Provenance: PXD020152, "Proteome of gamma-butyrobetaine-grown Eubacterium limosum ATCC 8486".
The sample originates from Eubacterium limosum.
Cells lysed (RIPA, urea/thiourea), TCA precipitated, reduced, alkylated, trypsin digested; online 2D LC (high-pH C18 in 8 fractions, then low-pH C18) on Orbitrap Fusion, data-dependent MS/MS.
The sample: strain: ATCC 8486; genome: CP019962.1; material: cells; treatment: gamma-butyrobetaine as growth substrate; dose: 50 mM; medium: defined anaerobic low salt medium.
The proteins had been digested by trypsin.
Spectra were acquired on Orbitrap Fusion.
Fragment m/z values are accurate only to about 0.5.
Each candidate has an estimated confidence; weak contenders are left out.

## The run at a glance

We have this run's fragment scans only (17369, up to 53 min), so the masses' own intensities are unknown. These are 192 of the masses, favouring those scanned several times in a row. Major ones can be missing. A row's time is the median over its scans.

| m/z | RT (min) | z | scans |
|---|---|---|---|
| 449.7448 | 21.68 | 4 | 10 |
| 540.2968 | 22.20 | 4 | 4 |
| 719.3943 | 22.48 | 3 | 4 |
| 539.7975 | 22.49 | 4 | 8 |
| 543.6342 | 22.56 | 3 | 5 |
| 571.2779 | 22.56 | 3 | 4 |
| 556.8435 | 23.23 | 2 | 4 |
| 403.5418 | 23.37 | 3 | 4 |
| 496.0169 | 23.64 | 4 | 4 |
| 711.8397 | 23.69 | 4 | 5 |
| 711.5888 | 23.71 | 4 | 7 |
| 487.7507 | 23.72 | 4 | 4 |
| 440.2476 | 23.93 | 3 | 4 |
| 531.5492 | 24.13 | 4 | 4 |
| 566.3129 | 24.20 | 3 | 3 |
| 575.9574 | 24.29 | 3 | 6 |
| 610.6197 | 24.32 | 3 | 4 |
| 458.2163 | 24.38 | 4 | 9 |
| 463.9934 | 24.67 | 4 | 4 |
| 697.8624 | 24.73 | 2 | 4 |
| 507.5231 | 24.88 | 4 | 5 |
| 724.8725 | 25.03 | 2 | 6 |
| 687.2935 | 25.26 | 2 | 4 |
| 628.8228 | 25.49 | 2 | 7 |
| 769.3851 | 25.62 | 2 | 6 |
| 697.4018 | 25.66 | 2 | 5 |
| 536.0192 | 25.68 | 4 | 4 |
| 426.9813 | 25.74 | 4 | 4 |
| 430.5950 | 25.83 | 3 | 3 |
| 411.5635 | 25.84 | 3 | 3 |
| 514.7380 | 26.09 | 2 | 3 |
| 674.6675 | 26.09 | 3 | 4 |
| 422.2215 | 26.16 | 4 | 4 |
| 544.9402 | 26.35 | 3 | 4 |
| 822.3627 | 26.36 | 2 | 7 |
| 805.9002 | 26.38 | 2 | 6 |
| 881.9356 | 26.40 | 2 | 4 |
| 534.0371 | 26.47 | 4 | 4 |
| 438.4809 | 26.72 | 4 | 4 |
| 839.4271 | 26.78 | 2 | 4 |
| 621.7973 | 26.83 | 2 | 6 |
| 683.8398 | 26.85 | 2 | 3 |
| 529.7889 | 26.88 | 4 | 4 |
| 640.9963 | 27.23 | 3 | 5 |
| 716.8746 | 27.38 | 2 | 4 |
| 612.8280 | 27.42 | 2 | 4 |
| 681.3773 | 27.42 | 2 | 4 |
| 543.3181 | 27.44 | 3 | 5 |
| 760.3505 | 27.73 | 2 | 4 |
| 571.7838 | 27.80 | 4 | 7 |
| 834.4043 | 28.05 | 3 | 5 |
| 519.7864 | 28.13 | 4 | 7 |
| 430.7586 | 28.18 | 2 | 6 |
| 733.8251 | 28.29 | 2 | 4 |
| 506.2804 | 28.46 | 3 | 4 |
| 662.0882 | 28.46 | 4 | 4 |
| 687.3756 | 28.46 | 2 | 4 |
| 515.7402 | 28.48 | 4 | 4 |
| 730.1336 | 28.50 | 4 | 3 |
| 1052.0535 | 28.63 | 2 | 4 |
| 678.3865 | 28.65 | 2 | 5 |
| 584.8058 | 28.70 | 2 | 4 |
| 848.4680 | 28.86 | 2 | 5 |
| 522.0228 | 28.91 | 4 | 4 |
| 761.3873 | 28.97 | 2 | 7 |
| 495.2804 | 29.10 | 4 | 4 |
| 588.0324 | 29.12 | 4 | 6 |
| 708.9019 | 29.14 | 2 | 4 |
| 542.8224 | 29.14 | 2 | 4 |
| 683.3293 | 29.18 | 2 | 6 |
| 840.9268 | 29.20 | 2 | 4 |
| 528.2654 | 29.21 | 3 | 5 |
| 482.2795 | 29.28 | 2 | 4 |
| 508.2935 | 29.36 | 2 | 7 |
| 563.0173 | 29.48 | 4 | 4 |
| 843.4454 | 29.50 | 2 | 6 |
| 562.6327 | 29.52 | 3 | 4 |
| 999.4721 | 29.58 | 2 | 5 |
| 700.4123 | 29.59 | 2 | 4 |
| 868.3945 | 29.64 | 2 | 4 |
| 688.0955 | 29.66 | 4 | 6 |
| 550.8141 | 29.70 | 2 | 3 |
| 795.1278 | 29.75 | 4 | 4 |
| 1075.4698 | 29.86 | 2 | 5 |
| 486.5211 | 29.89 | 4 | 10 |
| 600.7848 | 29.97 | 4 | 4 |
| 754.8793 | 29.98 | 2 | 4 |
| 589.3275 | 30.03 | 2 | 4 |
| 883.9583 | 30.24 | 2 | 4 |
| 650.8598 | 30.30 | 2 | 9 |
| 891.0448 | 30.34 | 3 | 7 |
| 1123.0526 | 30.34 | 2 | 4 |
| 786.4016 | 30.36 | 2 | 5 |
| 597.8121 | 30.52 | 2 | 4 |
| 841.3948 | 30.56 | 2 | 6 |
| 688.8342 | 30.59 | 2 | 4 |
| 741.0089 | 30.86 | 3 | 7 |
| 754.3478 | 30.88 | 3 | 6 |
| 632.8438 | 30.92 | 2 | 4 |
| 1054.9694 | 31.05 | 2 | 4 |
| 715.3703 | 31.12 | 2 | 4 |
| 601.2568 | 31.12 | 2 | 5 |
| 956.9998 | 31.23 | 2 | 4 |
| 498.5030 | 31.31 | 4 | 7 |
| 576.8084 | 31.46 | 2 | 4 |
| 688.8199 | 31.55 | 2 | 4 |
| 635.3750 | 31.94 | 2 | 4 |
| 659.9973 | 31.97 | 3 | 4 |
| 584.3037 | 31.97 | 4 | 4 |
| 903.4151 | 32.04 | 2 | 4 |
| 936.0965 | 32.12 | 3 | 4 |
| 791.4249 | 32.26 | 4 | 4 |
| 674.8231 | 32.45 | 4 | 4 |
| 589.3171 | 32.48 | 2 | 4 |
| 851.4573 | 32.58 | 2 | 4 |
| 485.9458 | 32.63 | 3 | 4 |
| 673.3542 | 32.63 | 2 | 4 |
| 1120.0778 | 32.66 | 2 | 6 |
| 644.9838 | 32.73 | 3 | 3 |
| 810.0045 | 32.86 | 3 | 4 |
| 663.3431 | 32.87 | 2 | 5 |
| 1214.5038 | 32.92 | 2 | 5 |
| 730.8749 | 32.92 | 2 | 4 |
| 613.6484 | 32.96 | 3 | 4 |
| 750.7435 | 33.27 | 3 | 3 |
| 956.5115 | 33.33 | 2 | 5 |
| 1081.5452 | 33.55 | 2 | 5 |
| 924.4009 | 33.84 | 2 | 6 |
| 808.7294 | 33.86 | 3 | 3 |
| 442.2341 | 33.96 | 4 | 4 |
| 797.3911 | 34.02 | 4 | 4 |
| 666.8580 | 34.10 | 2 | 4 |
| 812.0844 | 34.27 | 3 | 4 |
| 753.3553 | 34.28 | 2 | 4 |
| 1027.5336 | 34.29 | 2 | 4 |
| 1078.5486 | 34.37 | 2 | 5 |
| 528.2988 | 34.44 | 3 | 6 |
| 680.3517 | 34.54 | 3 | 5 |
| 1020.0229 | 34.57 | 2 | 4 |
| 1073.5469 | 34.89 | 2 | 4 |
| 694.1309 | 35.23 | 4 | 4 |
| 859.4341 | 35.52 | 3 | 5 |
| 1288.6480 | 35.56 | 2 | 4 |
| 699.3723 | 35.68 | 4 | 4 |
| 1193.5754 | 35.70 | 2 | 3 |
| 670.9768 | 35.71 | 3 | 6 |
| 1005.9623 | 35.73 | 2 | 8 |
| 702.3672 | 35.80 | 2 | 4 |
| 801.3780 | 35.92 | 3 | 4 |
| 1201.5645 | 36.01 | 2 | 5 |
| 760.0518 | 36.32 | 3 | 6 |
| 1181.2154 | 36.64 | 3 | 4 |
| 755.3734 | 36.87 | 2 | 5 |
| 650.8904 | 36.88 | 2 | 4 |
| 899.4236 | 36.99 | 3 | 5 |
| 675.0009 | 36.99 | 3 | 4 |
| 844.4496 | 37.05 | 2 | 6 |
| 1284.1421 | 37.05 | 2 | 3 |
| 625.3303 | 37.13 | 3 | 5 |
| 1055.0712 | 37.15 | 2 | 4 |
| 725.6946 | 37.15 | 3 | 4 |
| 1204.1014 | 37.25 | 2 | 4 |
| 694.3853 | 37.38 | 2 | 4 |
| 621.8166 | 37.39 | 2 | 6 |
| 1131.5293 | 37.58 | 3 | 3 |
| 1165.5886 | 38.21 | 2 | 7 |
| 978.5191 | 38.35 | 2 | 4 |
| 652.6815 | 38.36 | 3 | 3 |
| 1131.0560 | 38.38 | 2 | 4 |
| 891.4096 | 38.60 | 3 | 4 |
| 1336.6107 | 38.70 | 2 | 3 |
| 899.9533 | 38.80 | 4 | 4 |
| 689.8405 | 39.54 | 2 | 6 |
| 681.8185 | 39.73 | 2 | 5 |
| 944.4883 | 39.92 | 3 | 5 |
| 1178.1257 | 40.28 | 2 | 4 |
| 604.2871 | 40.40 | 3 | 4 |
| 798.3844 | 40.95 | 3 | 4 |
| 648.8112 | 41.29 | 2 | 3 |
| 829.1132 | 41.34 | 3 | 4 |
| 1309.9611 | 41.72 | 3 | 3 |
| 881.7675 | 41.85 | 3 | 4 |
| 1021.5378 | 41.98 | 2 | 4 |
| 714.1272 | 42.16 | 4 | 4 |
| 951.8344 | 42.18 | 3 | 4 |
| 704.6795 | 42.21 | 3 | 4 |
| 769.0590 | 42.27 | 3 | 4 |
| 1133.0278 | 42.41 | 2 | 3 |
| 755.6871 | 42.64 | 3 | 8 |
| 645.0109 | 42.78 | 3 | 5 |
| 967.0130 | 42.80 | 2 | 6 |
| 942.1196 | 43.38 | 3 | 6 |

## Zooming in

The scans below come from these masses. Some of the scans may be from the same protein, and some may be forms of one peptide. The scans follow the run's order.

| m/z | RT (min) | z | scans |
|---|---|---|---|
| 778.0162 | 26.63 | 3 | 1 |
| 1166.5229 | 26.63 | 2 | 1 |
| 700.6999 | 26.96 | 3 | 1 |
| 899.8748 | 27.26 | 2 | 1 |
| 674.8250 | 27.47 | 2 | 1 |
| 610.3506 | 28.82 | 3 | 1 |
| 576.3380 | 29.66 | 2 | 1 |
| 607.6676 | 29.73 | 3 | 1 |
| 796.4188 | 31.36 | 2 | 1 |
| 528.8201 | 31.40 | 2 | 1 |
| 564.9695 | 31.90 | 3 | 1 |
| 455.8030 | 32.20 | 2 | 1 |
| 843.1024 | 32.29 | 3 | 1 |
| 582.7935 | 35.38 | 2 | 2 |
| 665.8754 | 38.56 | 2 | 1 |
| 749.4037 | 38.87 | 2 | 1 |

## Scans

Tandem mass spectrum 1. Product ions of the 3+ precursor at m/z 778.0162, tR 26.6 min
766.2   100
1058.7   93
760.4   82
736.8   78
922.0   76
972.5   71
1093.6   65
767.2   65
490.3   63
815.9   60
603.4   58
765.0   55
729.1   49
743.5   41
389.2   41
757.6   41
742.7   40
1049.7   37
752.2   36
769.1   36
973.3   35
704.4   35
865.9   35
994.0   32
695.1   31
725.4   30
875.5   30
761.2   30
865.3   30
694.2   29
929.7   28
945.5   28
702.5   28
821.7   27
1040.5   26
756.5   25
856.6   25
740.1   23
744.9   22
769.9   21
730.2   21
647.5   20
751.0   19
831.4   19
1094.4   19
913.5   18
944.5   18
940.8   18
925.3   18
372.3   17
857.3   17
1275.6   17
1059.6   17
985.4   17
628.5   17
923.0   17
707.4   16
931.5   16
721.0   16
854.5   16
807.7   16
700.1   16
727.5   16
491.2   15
Proposed peptide: SEGYSDTNANANYNEVLTNQK [0.99]
Source protein: Wzz/FepE/Etk N-terminal domain-containing protein (B2M23_14035, A0AAC9QVX0)
Fragment ions:
* 372.3 = y(3)-NH3
* 389.2 = y(3)
* 490.3 = y(4)
* 491.2 = y(4) 13C
* 603.4 = y(5)
* 647.5 = y(11)++
* 694.2 = b(13)++
* 702.5 = y(6)
* 704.4 = y(12)++
* 740.1 = y(13)++
* 815.9 = b(15)++
* 831.4 = y(7)
* 854.5 = b(8)
* 856.6 = b(16)-H2O++
* 865.3 = b(16)++
* 922.0 = b(17)++
* 925.3 = b(9)
* 945.5 = y(8)
* 972.5 = b(18)++
* 1058.7 = y(19)++
* 1093.6 = b(20)++

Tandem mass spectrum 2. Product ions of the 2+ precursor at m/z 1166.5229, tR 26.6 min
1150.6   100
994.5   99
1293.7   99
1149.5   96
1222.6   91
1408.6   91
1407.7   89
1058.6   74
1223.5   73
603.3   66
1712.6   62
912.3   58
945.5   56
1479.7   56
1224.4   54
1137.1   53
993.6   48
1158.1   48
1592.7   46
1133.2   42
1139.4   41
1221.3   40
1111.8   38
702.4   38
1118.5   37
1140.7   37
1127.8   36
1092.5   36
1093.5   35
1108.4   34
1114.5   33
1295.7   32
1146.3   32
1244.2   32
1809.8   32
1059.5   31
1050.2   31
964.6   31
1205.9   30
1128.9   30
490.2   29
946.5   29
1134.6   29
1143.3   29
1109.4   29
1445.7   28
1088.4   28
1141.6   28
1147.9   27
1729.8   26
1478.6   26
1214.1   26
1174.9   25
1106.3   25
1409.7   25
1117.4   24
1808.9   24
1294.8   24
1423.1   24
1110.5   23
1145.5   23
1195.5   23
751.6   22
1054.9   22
Same neutral mass as scan 1, in a different charge state and at about the same time. The peaks in common include scan 1's y(4), y(5), y(6), y(8) and y(19)++.
Proposed peptide: SEGYSDTNANANYNEVLTNQK [0.99]
Source protein: Wzz/FepE/Etk N-terminal domain-containing protein (B2M23_14035, A0AAC9QVX0)
Fragment ions:
* 490.2 = y(4)
* 603.3 = y(5)
* 702.4 = y(6)
* 945.5 = y(8)
* 946.5 = y(8) 13C
* 1058.6 = y(19)++
* 1108.4 = y(9)
* 1109.4 = y(9) 13C
* 1222.6 = y(10)
* 1223.5 = y(10) 13C
* 1293.7 = y(11)
* 1294.8 = y(11) 13C
* 1407.7 = y(12)
* 1408.6 = y(12) 13C
* 1478.6 = y(13)
* 1592.7 = y(14)
* 1729.8 = b(16)
* 1808.9 = y(16)
* 1809.8 = y(16) 13C

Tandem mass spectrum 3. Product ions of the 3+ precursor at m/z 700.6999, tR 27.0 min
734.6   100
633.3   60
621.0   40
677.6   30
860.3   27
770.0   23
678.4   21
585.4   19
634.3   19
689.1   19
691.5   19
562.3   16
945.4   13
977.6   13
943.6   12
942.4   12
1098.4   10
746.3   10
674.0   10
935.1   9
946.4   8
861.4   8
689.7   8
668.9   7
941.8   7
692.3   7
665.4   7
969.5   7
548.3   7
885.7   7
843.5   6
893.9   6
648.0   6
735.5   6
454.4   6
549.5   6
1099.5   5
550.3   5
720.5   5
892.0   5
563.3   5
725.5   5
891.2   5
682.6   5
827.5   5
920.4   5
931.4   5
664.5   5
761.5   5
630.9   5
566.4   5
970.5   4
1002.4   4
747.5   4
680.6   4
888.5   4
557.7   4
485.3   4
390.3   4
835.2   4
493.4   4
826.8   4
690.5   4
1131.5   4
Proposed peptide: ITVTDKDPVEAANIANETAK [0.99]
Source protein: Wzz/FepE/Etk N-terminal domain-containing protein (B2M23_14035, A0AAC9QVX0)
Fragment ions:
* 562.3 = y(5)
* 563.3 = y(5) 13C
* 585.4 = b(11)++
* 621.0 = b(12)++
* 633.3 = y(6)
* 634.3 = y(6) 13C
* 664.5 = y(13)++
* 677.6 = b(13)++
* 734.6 = b(14)++
* 746.3 = y(7)
* 747.5 = y(7) 13C
* 770.0 = b(15)++
* 860.3 = y(8)
* 861.4 = y(8) 13C
* 893.9 = y(17)++
* 931.4 = y(9)
* 942.4 = b(18)++
* 943.6 = y(18)++
* 969.5 = b(9)
* 970.5 = b(9) 13C
* 977.6 = b(19)++
* 1002.4 = y(10)
* 1098.4 = b(10)
* 1099.5 = b(10) 13C
* 1131.5 = y(11)

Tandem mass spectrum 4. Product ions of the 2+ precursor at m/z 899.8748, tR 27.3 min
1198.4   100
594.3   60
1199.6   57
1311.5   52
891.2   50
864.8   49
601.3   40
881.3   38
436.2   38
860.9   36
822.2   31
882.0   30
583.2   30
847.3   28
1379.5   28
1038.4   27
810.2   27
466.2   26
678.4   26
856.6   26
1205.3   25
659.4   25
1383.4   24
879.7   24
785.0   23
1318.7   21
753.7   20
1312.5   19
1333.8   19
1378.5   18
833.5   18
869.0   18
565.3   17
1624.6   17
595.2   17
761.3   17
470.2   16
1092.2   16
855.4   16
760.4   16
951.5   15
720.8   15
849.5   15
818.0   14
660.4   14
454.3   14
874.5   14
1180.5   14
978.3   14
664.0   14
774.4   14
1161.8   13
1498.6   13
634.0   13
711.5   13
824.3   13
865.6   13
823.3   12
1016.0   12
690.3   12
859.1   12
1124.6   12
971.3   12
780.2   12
Proposed peptide: TEADAIC[Carbamidomethyl]SEDIQMC[Carbamidomethyl]R [0.99]
Source protein: Methylthioribose-1-phosphate isomerase (mtnA, A0AAC9QV18)
Fragment ions:
* 466.2 = y(3)
* 470.2 = b(5)-H2O
* 583.2 = b(6)-H2O
* 594.3 = y(4)
* 595.2 = y(4) 13C
* 601.3 = b(6)
* 690.3 = y(5)-NH3
* 761.3 = b(7)
* 785.0 = y(13)++
* 822.2 = y(6)
* 823.3 = y(6) 13C
* 849.5 = y(14)++
* 891.2 = precursor-H2O++
* 951.5 = y(7)
* 1038.4 = y(8)
* 1092.2 = b(10)
* 1180.5 = y(9)-H2O
* 1198.4 = y(9)
* 1199.6 = y(9) 13C
* 1205.3 = b(11)
* 1311.5 = y(10)
* 1312.5 = y(10) 13C
* 1624.6 = b(14)

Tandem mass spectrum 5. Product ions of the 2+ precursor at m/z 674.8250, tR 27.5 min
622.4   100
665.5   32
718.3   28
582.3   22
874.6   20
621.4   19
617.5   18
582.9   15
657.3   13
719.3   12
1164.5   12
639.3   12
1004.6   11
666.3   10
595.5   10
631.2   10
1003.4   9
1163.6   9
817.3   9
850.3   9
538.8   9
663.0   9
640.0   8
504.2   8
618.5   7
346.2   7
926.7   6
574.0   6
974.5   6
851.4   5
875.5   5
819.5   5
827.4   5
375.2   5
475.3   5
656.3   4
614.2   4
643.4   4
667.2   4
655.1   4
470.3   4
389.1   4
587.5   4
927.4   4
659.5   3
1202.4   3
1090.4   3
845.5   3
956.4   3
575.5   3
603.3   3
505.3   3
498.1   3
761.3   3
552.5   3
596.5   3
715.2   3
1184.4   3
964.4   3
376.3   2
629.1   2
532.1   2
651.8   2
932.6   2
Proposed peptide: NAC[Carbamidomethyl]EGVTIEDLK [0.99]
Source protein: Cyclase (B2M23_15060, A0AAC9W3K7)
Fragment ions:
* 346.2 = b(3)
* 375.2 = y(3)
* 475.3 = b(4)
* 532.1 = b(5)
* 582.3 = y(10)++
* 603.3 = a(6)
* 614.2 = b(6)-NH3
* 617.5 = y(5) or y(11)++
* 631.2 = b(6)
* 665.5 = precursor-H2O++
* 715.2 = b(7)-NH3
* 718.3 = y(6)
* 719.3 = y(6) 13C
* 817.3 = y(7)
* 827.4 = b(8)-H2O
* 845.5 = b(8)
* 874.6 = y(8)
* 875.5 = y(8) 13C
* 956.4 = b(9)-H2O
* 974.5 = b(9)
* 1003.4 = y(9)
* 1163.6 = y(10)
* 1184.4 = b(11)-H2O
* 1202.4 = b(11)

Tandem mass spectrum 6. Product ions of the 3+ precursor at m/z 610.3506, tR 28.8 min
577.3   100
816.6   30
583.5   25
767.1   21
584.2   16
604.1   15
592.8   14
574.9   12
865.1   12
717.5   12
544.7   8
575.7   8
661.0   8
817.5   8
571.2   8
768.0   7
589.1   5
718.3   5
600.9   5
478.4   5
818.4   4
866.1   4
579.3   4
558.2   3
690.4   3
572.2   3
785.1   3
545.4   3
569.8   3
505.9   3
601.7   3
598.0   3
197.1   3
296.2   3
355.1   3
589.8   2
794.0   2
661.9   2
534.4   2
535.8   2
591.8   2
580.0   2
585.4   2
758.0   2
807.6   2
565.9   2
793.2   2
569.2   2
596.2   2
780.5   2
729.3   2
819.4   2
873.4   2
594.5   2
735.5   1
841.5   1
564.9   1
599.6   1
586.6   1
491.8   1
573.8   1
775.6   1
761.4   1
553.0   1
Proposed peptide: not identified

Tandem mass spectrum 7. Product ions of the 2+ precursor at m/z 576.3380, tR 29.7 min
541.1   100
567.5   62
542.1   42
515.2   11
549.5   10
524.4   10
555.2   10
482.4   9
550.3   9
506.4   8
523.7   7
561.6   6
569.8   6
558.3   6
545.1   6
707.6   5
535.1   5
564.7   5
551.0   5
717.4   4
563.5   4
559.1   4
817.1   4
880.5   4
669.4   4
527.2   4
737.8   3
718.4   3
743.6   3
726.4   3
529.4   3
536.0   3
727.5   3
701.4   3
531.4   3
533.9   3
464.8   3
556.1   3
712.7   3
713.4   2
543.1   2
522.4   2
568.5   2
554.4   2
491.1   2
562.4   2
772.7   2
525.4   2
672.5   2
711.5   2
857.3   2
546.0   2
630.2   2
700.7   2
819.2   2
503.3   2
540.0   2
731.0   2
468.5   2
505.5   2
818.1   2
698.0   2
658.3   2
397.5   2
Proposed peptide: IGTYSVSILAK [0.98]
Source protein: Methylthioribose-1-phosphate isomerase (mtnA, A0AAC9QV18)
Fragment ions:
* 482.4 = y(9)-H2O++
* 531.4 = y(5)
* 567.5 = precursor-H2O++
* 717.4 = y(7)
* 880.5 = y(8)

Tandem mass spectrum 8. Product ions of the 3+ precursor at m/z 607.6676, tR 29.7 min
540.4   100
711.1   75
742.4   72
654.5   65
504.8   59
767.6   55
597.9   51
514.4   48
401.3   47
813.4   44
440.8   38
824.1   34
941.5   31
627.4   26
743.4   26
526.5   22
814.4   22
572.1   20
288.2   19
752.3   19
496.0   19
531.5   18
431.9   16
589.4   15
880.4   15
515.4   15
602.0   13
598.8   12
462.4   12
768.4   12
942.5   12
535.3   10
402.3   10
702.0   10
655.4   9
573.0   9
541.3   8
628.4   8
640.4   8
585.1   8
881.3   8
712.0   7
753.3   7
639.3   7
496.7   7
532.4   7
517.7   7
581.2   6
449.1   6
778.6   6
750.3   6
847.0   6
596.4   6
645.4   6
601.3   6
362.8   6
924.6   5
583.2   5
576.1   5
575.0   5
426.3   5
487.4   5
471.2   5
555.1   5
Proposed peptide: KHEDEIQQADLLLIR [0.99]
Source protein: Cyclase (B2M23_15060, A0AAC9W3K7)
Fragment ions:
* 288.2 = y(2)
* 401.3 = y(3)
* 402.3 = y(3) 13C
* 440.8 = b(7)++
* 462.4 = y(8)-H2O++
* 471.2 = y(8)++
* 504.8 = b(8)++
* 514.4 = y(4)
* 515.4 = y(4) 13C
* 535.3 = y(9)++
* 540.4 = b(9)++
* 597.9 = b(10)++
* 627.4 = y(5)
* 628.4 = y(5) 13C
* 639.3 = b(5)
* 654.5 = b(11)++
* 702.0 = b(12)-H2O++
* 711.1 = b(12)++
* 742.4 = y(6)
* 743.4 = y(6) 13C
* 752.3 = b(6)
* 753.3 = b(6) 13C
* 767.6 = b(13)++
* 778.6 = y(13)++
* 813.4 = y(7)
* 814.4 = y(7) 13C
* 824.1 = b(14)++
* 847.0 = y(14)++
* 880.4 = b(7)
* 881.3 = b(7) 13C
* 941.5 = y(8)
* 942.5 = y(8) 13C

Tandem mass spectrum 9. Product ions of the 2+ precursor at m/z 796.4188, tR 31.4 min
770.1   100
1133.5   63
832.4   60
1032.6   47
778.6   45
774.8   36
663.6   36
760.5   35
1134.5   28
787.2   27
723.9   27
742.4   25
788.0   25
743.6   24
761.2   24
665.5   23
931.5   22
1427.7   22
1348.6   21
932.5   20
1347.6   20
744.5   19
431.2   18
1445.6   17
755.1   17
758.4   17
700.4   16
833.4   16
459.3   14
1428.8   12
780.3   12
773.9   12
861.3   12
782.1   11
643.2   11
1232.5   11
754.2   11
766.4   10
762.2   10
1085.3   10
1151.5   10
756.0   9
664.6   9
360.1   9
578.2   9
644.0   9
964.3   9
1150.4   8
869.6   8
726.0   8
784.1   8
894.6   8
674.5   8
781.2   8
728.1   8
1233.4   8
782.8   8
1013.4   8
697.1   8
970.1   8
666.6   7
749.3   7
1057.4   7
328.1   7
Proposed peptide: MIDVTTVNDTELIK [0.99]
Source protein: Wzz/FepE/Etk N-terminal domain-containing protein (B2M23_14035, A0AAC9QVX0)
Fragment ions:
* 360.1 = b(3)
* 431.2 = a(4)
* 459.3 = b(4)
* 643.2 = b(6)-H2O
* 674.5 = y(12)++
* 700.4 = y(6)-H2O
* 742.4 = b(7)-H2O
* 760.5 = b(7)
* 787.2 = precursor-H2O++
* 832.4 = y(7)
* 833.4 = y(7) 13C
* 931.5 = y(8)
* 1032.6 = y(9)
* 1133.5 = y(10)
* 1134.5 = y(10) 13C
* 1232.5 = y(11)
* 1233.4 = y(11) 13C
* 1347.6 = y(12)
* 1348.6 = y(12) 13C
* 1427.7 = b(13)-H2O
* 1428.8 = b(13)-H2O 13C
* 1445.6 = b(13)

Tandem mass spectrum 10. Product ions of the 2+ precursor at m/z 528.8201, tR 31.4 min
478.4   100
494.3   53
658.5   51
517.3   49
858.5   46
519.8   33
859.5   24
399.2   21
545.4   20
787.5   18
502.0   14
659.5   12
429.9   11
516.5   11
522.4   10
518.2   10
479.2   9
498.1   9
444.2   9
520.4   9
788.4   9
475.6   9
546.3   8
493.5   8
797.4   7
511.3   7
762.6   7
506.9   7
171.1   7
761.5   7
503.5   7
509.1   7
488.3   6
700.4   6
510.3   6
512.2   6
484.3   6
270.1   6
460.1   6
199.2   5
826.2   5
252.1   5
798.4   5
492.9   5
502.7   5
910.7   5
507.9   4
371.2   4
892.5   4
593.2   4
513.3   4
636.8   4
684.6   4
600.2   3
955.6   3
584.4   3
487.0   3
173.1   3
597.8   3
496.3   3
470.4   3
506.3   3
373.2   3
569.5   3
Proposed peptide: TPAEITALLK [0.99]
Source protein: Methylthioribose-1-phosphate isomerase (mtnA, A0AAC9QV18)
Fragment ions:
* 171.1 = a(2)
* 199.2 = b(2)
* 252.1 = b(3)-H2O
* 270.1 = b(3)
* 371.2 = a(4)
* 373.2 = y(3)
* 399.2 = b(4)
* 429.9 = y(8)++
* 444.2 = y(4)
* 478.4 = y(9)++
* 494.3 = b(5)-H2O
* 519.8 = precursor-H2O++
* 545.4 = y(5)
* 546.3 = y(5) 13C
* 658.5 = y(6)
* 659.5 = y(6) 13C
* 787.5 = y(7)
* 788.4 = y(7) 13C
* 797.4 = b(8)
* 858.5 = y(8)
* 859.5 = y(8) 13C
* 892.5 = b(9)-H2O
* 955.6 = y(9)

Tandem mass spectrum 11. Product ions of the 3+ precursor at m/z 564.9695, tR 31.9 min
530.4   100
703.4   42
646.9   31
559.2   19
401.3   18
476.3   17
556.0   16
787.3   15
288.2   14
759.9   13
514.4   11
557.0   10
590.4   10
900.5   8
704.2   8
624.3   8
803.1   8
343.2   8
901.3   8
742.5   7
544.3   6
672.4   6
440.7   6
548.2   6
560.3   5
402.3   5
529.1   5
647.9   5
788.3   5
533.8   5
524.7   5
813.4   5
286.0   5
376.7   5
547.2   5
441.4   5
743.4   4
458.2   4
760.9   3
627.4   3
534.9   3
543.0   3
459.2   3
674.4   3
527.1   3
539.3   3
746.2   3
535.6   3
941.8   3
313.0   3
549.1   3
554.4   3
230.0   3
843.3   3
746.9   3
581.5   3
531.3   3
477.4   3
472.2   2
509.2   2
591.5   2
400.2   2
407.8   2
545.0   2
Compared with scan 8, this peptide measures about 128.09 Da lighter. Shared peaks include that scan's y(2), y(3), y(4), y(5), y(6) and y(7). Shifted by that mass, divided by the ion's charge: scan 8's b(6) to 624.3 (b(5) here), b(9)++ to 476.3 (b(8)++ here), b(11)++ to 590.4 (b(10)++ here), b(12)++ to 646.9 (b(11)++ here), b(13)++ to 703.4 (b(12)++ here).
Proposed peptide: HEDEIQQADLLLIR [0.99]
Source protein: Cyclase (B2M23_15060, A0AAC9W3K7)
Fragment ions:
* 288.2 = y(2)
* 401.3 = y(3)
* 402.3 = y(3) 13C
* 476.3 = b(8)++
* 514.4 = y(4)
* 559.2 = precursor-H2O+++
* 590.4 = b(10)++
* 624.3 = b(5)
* 627.4 = y(5)
* 646.9 = b(11)++
* 703.4 = b(12)++
* 742.5 = y(6)
* 743.4 = y(6) 13C
* 759.9 = b(13)++
* 813.4 = y(7)

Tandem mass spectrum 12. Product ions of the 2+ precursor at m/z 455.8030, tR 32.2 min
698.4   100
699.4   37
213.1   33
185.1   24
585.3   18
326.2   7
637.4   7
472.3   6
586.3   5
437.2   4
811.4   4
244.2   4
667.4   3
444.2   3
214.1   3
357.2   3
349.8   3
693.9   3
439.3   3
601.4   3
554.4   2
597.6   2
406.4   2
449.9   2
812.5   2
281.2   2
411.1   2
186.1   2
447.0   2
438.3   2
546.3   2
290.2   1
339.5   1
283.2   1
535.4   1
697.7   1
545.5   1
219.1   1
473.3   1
Proposed peptide: VLLLDIPK [0.99]
Source protein: Cyclase (B2M23_15060, A0AAC9W3K7)
Fragment ions:
* 185.1 = a(2)
* 213.1 = b(2)
* 244.2 = y(2)
* 326.2 = b(3)
* 349.8 = y(6)++
* 357.2 = y(3)
* 406.4 = y(7)++
* 439.3 = b(4)
* 472.3 = y(4)
* 473.3 = y(4) 13C
* 554.4 = b(5)
* 585.3 = y(5)
* 586.3 = y(5) 13C
* 667.4 = b(6)
* 698.4 = y(6)
* 699.4 = y(6) 13C
* 811.4 = y(7)
* 812.5 = y(7) 13C

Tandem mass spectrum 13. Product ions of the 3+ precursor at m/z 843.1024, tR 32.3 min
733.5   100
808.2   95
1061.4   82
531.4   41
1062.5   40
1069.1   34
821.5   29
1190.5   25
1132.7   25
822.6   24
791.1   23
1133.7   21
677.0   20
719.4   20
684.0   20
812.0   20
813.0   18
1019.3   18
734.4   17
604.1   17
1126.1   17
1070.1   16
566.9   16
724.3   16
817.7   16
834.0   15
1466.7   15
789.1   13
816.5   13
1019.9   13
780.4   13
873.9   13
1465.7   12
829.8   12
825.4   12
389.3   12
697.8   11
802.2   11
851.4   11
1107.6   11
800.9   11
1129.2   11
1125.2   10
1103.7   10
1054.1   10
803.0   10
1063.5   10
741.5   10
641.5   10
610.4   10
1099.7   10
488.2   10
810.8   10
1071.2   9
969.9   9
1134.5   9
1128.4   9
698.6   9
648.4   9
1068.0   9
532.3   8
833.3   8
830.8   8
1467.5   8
Proposed peptide: IFVPAHAEATEDIAPLAQYNIDK isolated at M+1 [0.90]
Source protein: MBL fold metallo-hydrolase (B2M23_17600, A0AAC9QX84)
Fragment ions:
* 531.4 = y(9)++
* 566.9 = y(10)++
* 641.5 = b(12)++
* 697.8 = b(13)++
* 733.5 = b(14)++
* 780.4 = y(6)
* 851.4 = y(7)
* 873.9 = b(17)++
* 1019.9 = b(19)++
* 1061.4 = y(9)
* 1062.5 = y(9) 13C
* 1132.7 = y(10)
* 1190.5 = b(22)++
* 1465.7 = b(14)

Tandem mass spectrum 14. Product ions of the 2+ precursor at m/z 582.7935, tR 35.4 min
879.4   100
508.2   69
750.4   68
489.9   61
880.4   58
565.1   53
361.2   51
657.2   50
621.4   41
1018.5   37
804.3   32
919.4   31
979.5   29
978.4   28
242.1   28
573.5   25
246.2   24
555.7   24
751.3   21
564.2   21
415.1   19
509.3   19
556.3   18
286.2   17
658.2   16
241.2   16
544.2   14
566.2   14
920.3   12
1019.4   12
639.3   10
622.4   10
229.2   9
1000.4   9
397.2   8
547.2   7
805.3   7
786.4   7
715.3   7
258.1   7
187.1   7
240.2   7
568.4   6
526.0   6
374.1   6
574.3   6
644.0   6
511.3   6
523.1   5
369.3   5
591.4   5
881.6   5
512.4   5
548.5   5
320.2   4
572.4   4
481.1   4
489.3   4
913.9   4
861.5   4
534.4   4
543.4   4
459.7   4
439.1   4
Proposed peptide: unidentified

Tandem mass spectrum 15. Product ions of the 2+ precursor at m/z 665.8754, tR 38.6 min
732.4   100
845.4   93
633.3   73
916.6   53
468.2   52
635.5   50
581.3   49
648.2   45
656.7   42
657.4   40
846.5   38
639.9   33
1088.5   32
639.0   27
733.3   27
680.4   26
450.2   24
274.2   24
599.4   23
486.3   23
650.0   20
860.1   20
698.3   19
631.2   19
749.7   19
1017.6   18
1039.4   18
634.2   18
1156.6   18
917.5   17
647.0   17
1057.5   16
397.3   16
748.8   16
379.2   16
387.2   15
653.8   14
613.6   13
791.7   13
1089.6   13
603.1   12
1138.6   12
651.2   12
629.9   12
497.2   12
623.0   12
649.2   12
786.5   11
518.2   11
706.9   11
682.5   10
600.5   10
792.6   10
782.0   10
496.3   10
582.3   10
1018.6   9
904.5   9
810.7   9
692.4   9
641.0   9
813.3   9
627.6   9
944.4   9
Proposed peptide: EIATAIVDMIVR [0.99]
Source protein: Methylthioribose-1-phosphate isomerase (mtnA, A0AAC9QV18)
Fragment ions:
* 274.2 = y(2)
* 387.2 = y(3) or a(4)
* 397.3 = b(4)-H2O
* 468.2 = b(5)-H2O
* 486.3 = b(5)
* 518.2 = y(4)
* 581.3 = b(6)-H2O
* 582.3 = b(6)-H2O 13C
* 599.4 = b(6)
* 600.5 = b(6) 13C
* 633.3 = y(5)
* 634.2 = y(5) 13C
* 656.7 = precursor-H2O++
* 680.4 = b(7)-H2O
* 698.3 = b(7)
* 732.4 = y(6)
* 733.3 = y(6) 13C
* 845.4 = y(7)
* 846.5 = y(7) 13C
* 916.6 = y(8)
* 917.5 = y(8) 13C
* 944.4 = b(9)
* 1017.6 = y(9)
* 1018.6 = y(9) 13C
* 1057.5 = b(10)
* 1088.5 = y(10)
* 1089.6 = y(10) 13C
* 1138.6 = b(11)-H2O
* 1156.6 = b(11)

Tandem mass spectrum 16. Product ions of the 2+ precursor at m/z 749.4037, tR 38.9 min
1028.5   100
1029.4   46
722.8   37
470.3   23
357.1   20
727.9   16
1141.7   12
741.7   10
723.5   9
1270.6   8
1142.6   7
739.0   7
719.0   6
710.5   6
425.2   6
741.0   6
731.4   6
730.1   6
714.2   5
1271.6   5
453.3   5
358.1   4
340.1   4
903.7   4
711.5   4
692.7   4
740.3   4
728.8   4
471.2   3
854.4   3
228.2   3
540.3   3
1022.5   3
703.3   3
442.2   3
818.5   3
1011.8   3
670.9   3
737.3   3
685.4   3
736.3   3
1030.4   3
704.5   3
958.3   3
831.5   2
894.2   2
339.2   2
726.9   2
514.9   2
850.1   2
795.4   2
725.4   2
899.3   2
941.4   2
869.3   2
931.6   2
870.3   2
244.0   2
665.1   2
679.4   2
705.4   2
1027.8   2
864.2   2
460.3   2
Proposed peptide: INELPIDYFVFK [0.99]
Source protein: Cyclase (B2M23_15060, A0AAC9W3K7)
Fragment ions:
* 228.2 = b(2)
* 339.2 = b(3)-H2O
* 340.1 = b(3)-NH3
* 357.1 = b(3)
* 358.1 = b(3) 13C
* 442.2 = a(4)
* 453.3 = b(4)-NH3
* 470.3 = b(4)
* 471.2 = b(4) 13C
* 514.9 = y(8)++
* 540.3 = y(4)
* 685.4 = y(5)-H2O
* 703.3 = y(5)
* 795.4 = b(7)
* 818.5 = y(6)
* 941.4 = b(8)-NH3
* 1028.5 = y(8)
* 1029.4 = y(8) 13C
* 1141.7 = y(9)
* 1142.6 = y(9) 13C
* 1270.6 = y(10)
* 1271.6 = y(10) 13C

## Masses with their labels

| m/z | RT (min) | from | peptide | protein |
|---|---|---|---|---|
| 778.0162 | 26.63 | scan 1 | SEGYSDTNANANYNEVLTNQK | Wzz/FepE/Etk N-terminal domain-containing protein (A0AAC9QVX0) |
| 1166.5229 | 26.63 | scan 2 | SEGYSDTNANANYNEVLTNQK | Wzz/FepE/Etk N-terminal domain-containing protein (A0AAC9QVX0) |
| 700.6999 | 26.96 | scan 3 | ITVTDKDPVEAANIANETAK | Wzz/FepE/Etk N-terminal domain-containing protein (A0AAC9QVX0) |
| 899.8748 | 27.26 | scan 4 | TEADAIC[Carbamidomethyl]SEDIQMC[Carbamidomethyl]R | mtnA |
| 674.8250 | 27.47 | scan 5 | NAC[Carbamidomethyl]EGVTIEDLK | Cyclase (A0AAC9W3K7) |
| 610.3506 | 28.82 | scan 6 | no label | - |
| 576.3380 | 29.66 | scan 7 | IGTYSVSILAK | mtnA |
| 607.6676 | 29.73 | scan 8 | KHEDEIQQADLLLIR | Cyclase (A0AAC9W3K7) |
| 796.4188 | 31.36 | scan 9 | MIDVTTVNDTELIK | Wzz/FepE/Etk N-terminal domain-containing protein (A0AAC9QVX0) |
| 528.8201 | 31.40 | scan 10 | TPAEITALLK | mtnA |
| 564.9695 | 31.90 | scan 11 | HEDEIQQADLLLIR | Cyclase (A0AAC9W3K7) |
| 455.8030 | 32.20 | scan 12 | VLLLDIPK | Cyclase (A0AAC9W3K7) |
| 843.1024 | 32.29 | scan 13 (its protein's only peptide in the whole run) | IFVPAHAEATEDIAPLAQYNIDK isolated at M+1 | MBL fold metallo-hydrolase (A0AAC9QX84) (rests on one peptide) |
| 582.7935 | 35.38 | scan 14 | no label | - |
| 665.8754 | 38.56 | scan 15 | EIATAIVDMIVR | mtnA |
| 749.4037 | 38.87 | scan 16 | INELPIDYFVFK | Cyclase (A0AAC9W3K7) |

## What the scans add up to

- Scans 1, 2, 3 and 9: 3 peptides of Wzz/FepE/Etk N-terminal domain-containing protein (B2M23_14035, A0AAC9QVX0). These scans cover residues 54-74 and 108-141 of its 236 residues.
- Scans 4, 7, 10 and 15: 4 peptides of Methylthioribose-1-phosphate isomerase (mtnA, A0AAC9QV18). These scans cover residues 33-44, 111-135 and 247-257 of its 344 residues.
- Scans 5, 8, 11, 12 and 16: 5 peptides of Cyclase (B2M23_15060, A0AAC9W3K7). These scans cover residues 64-75 and 77-111 of its 221 residues.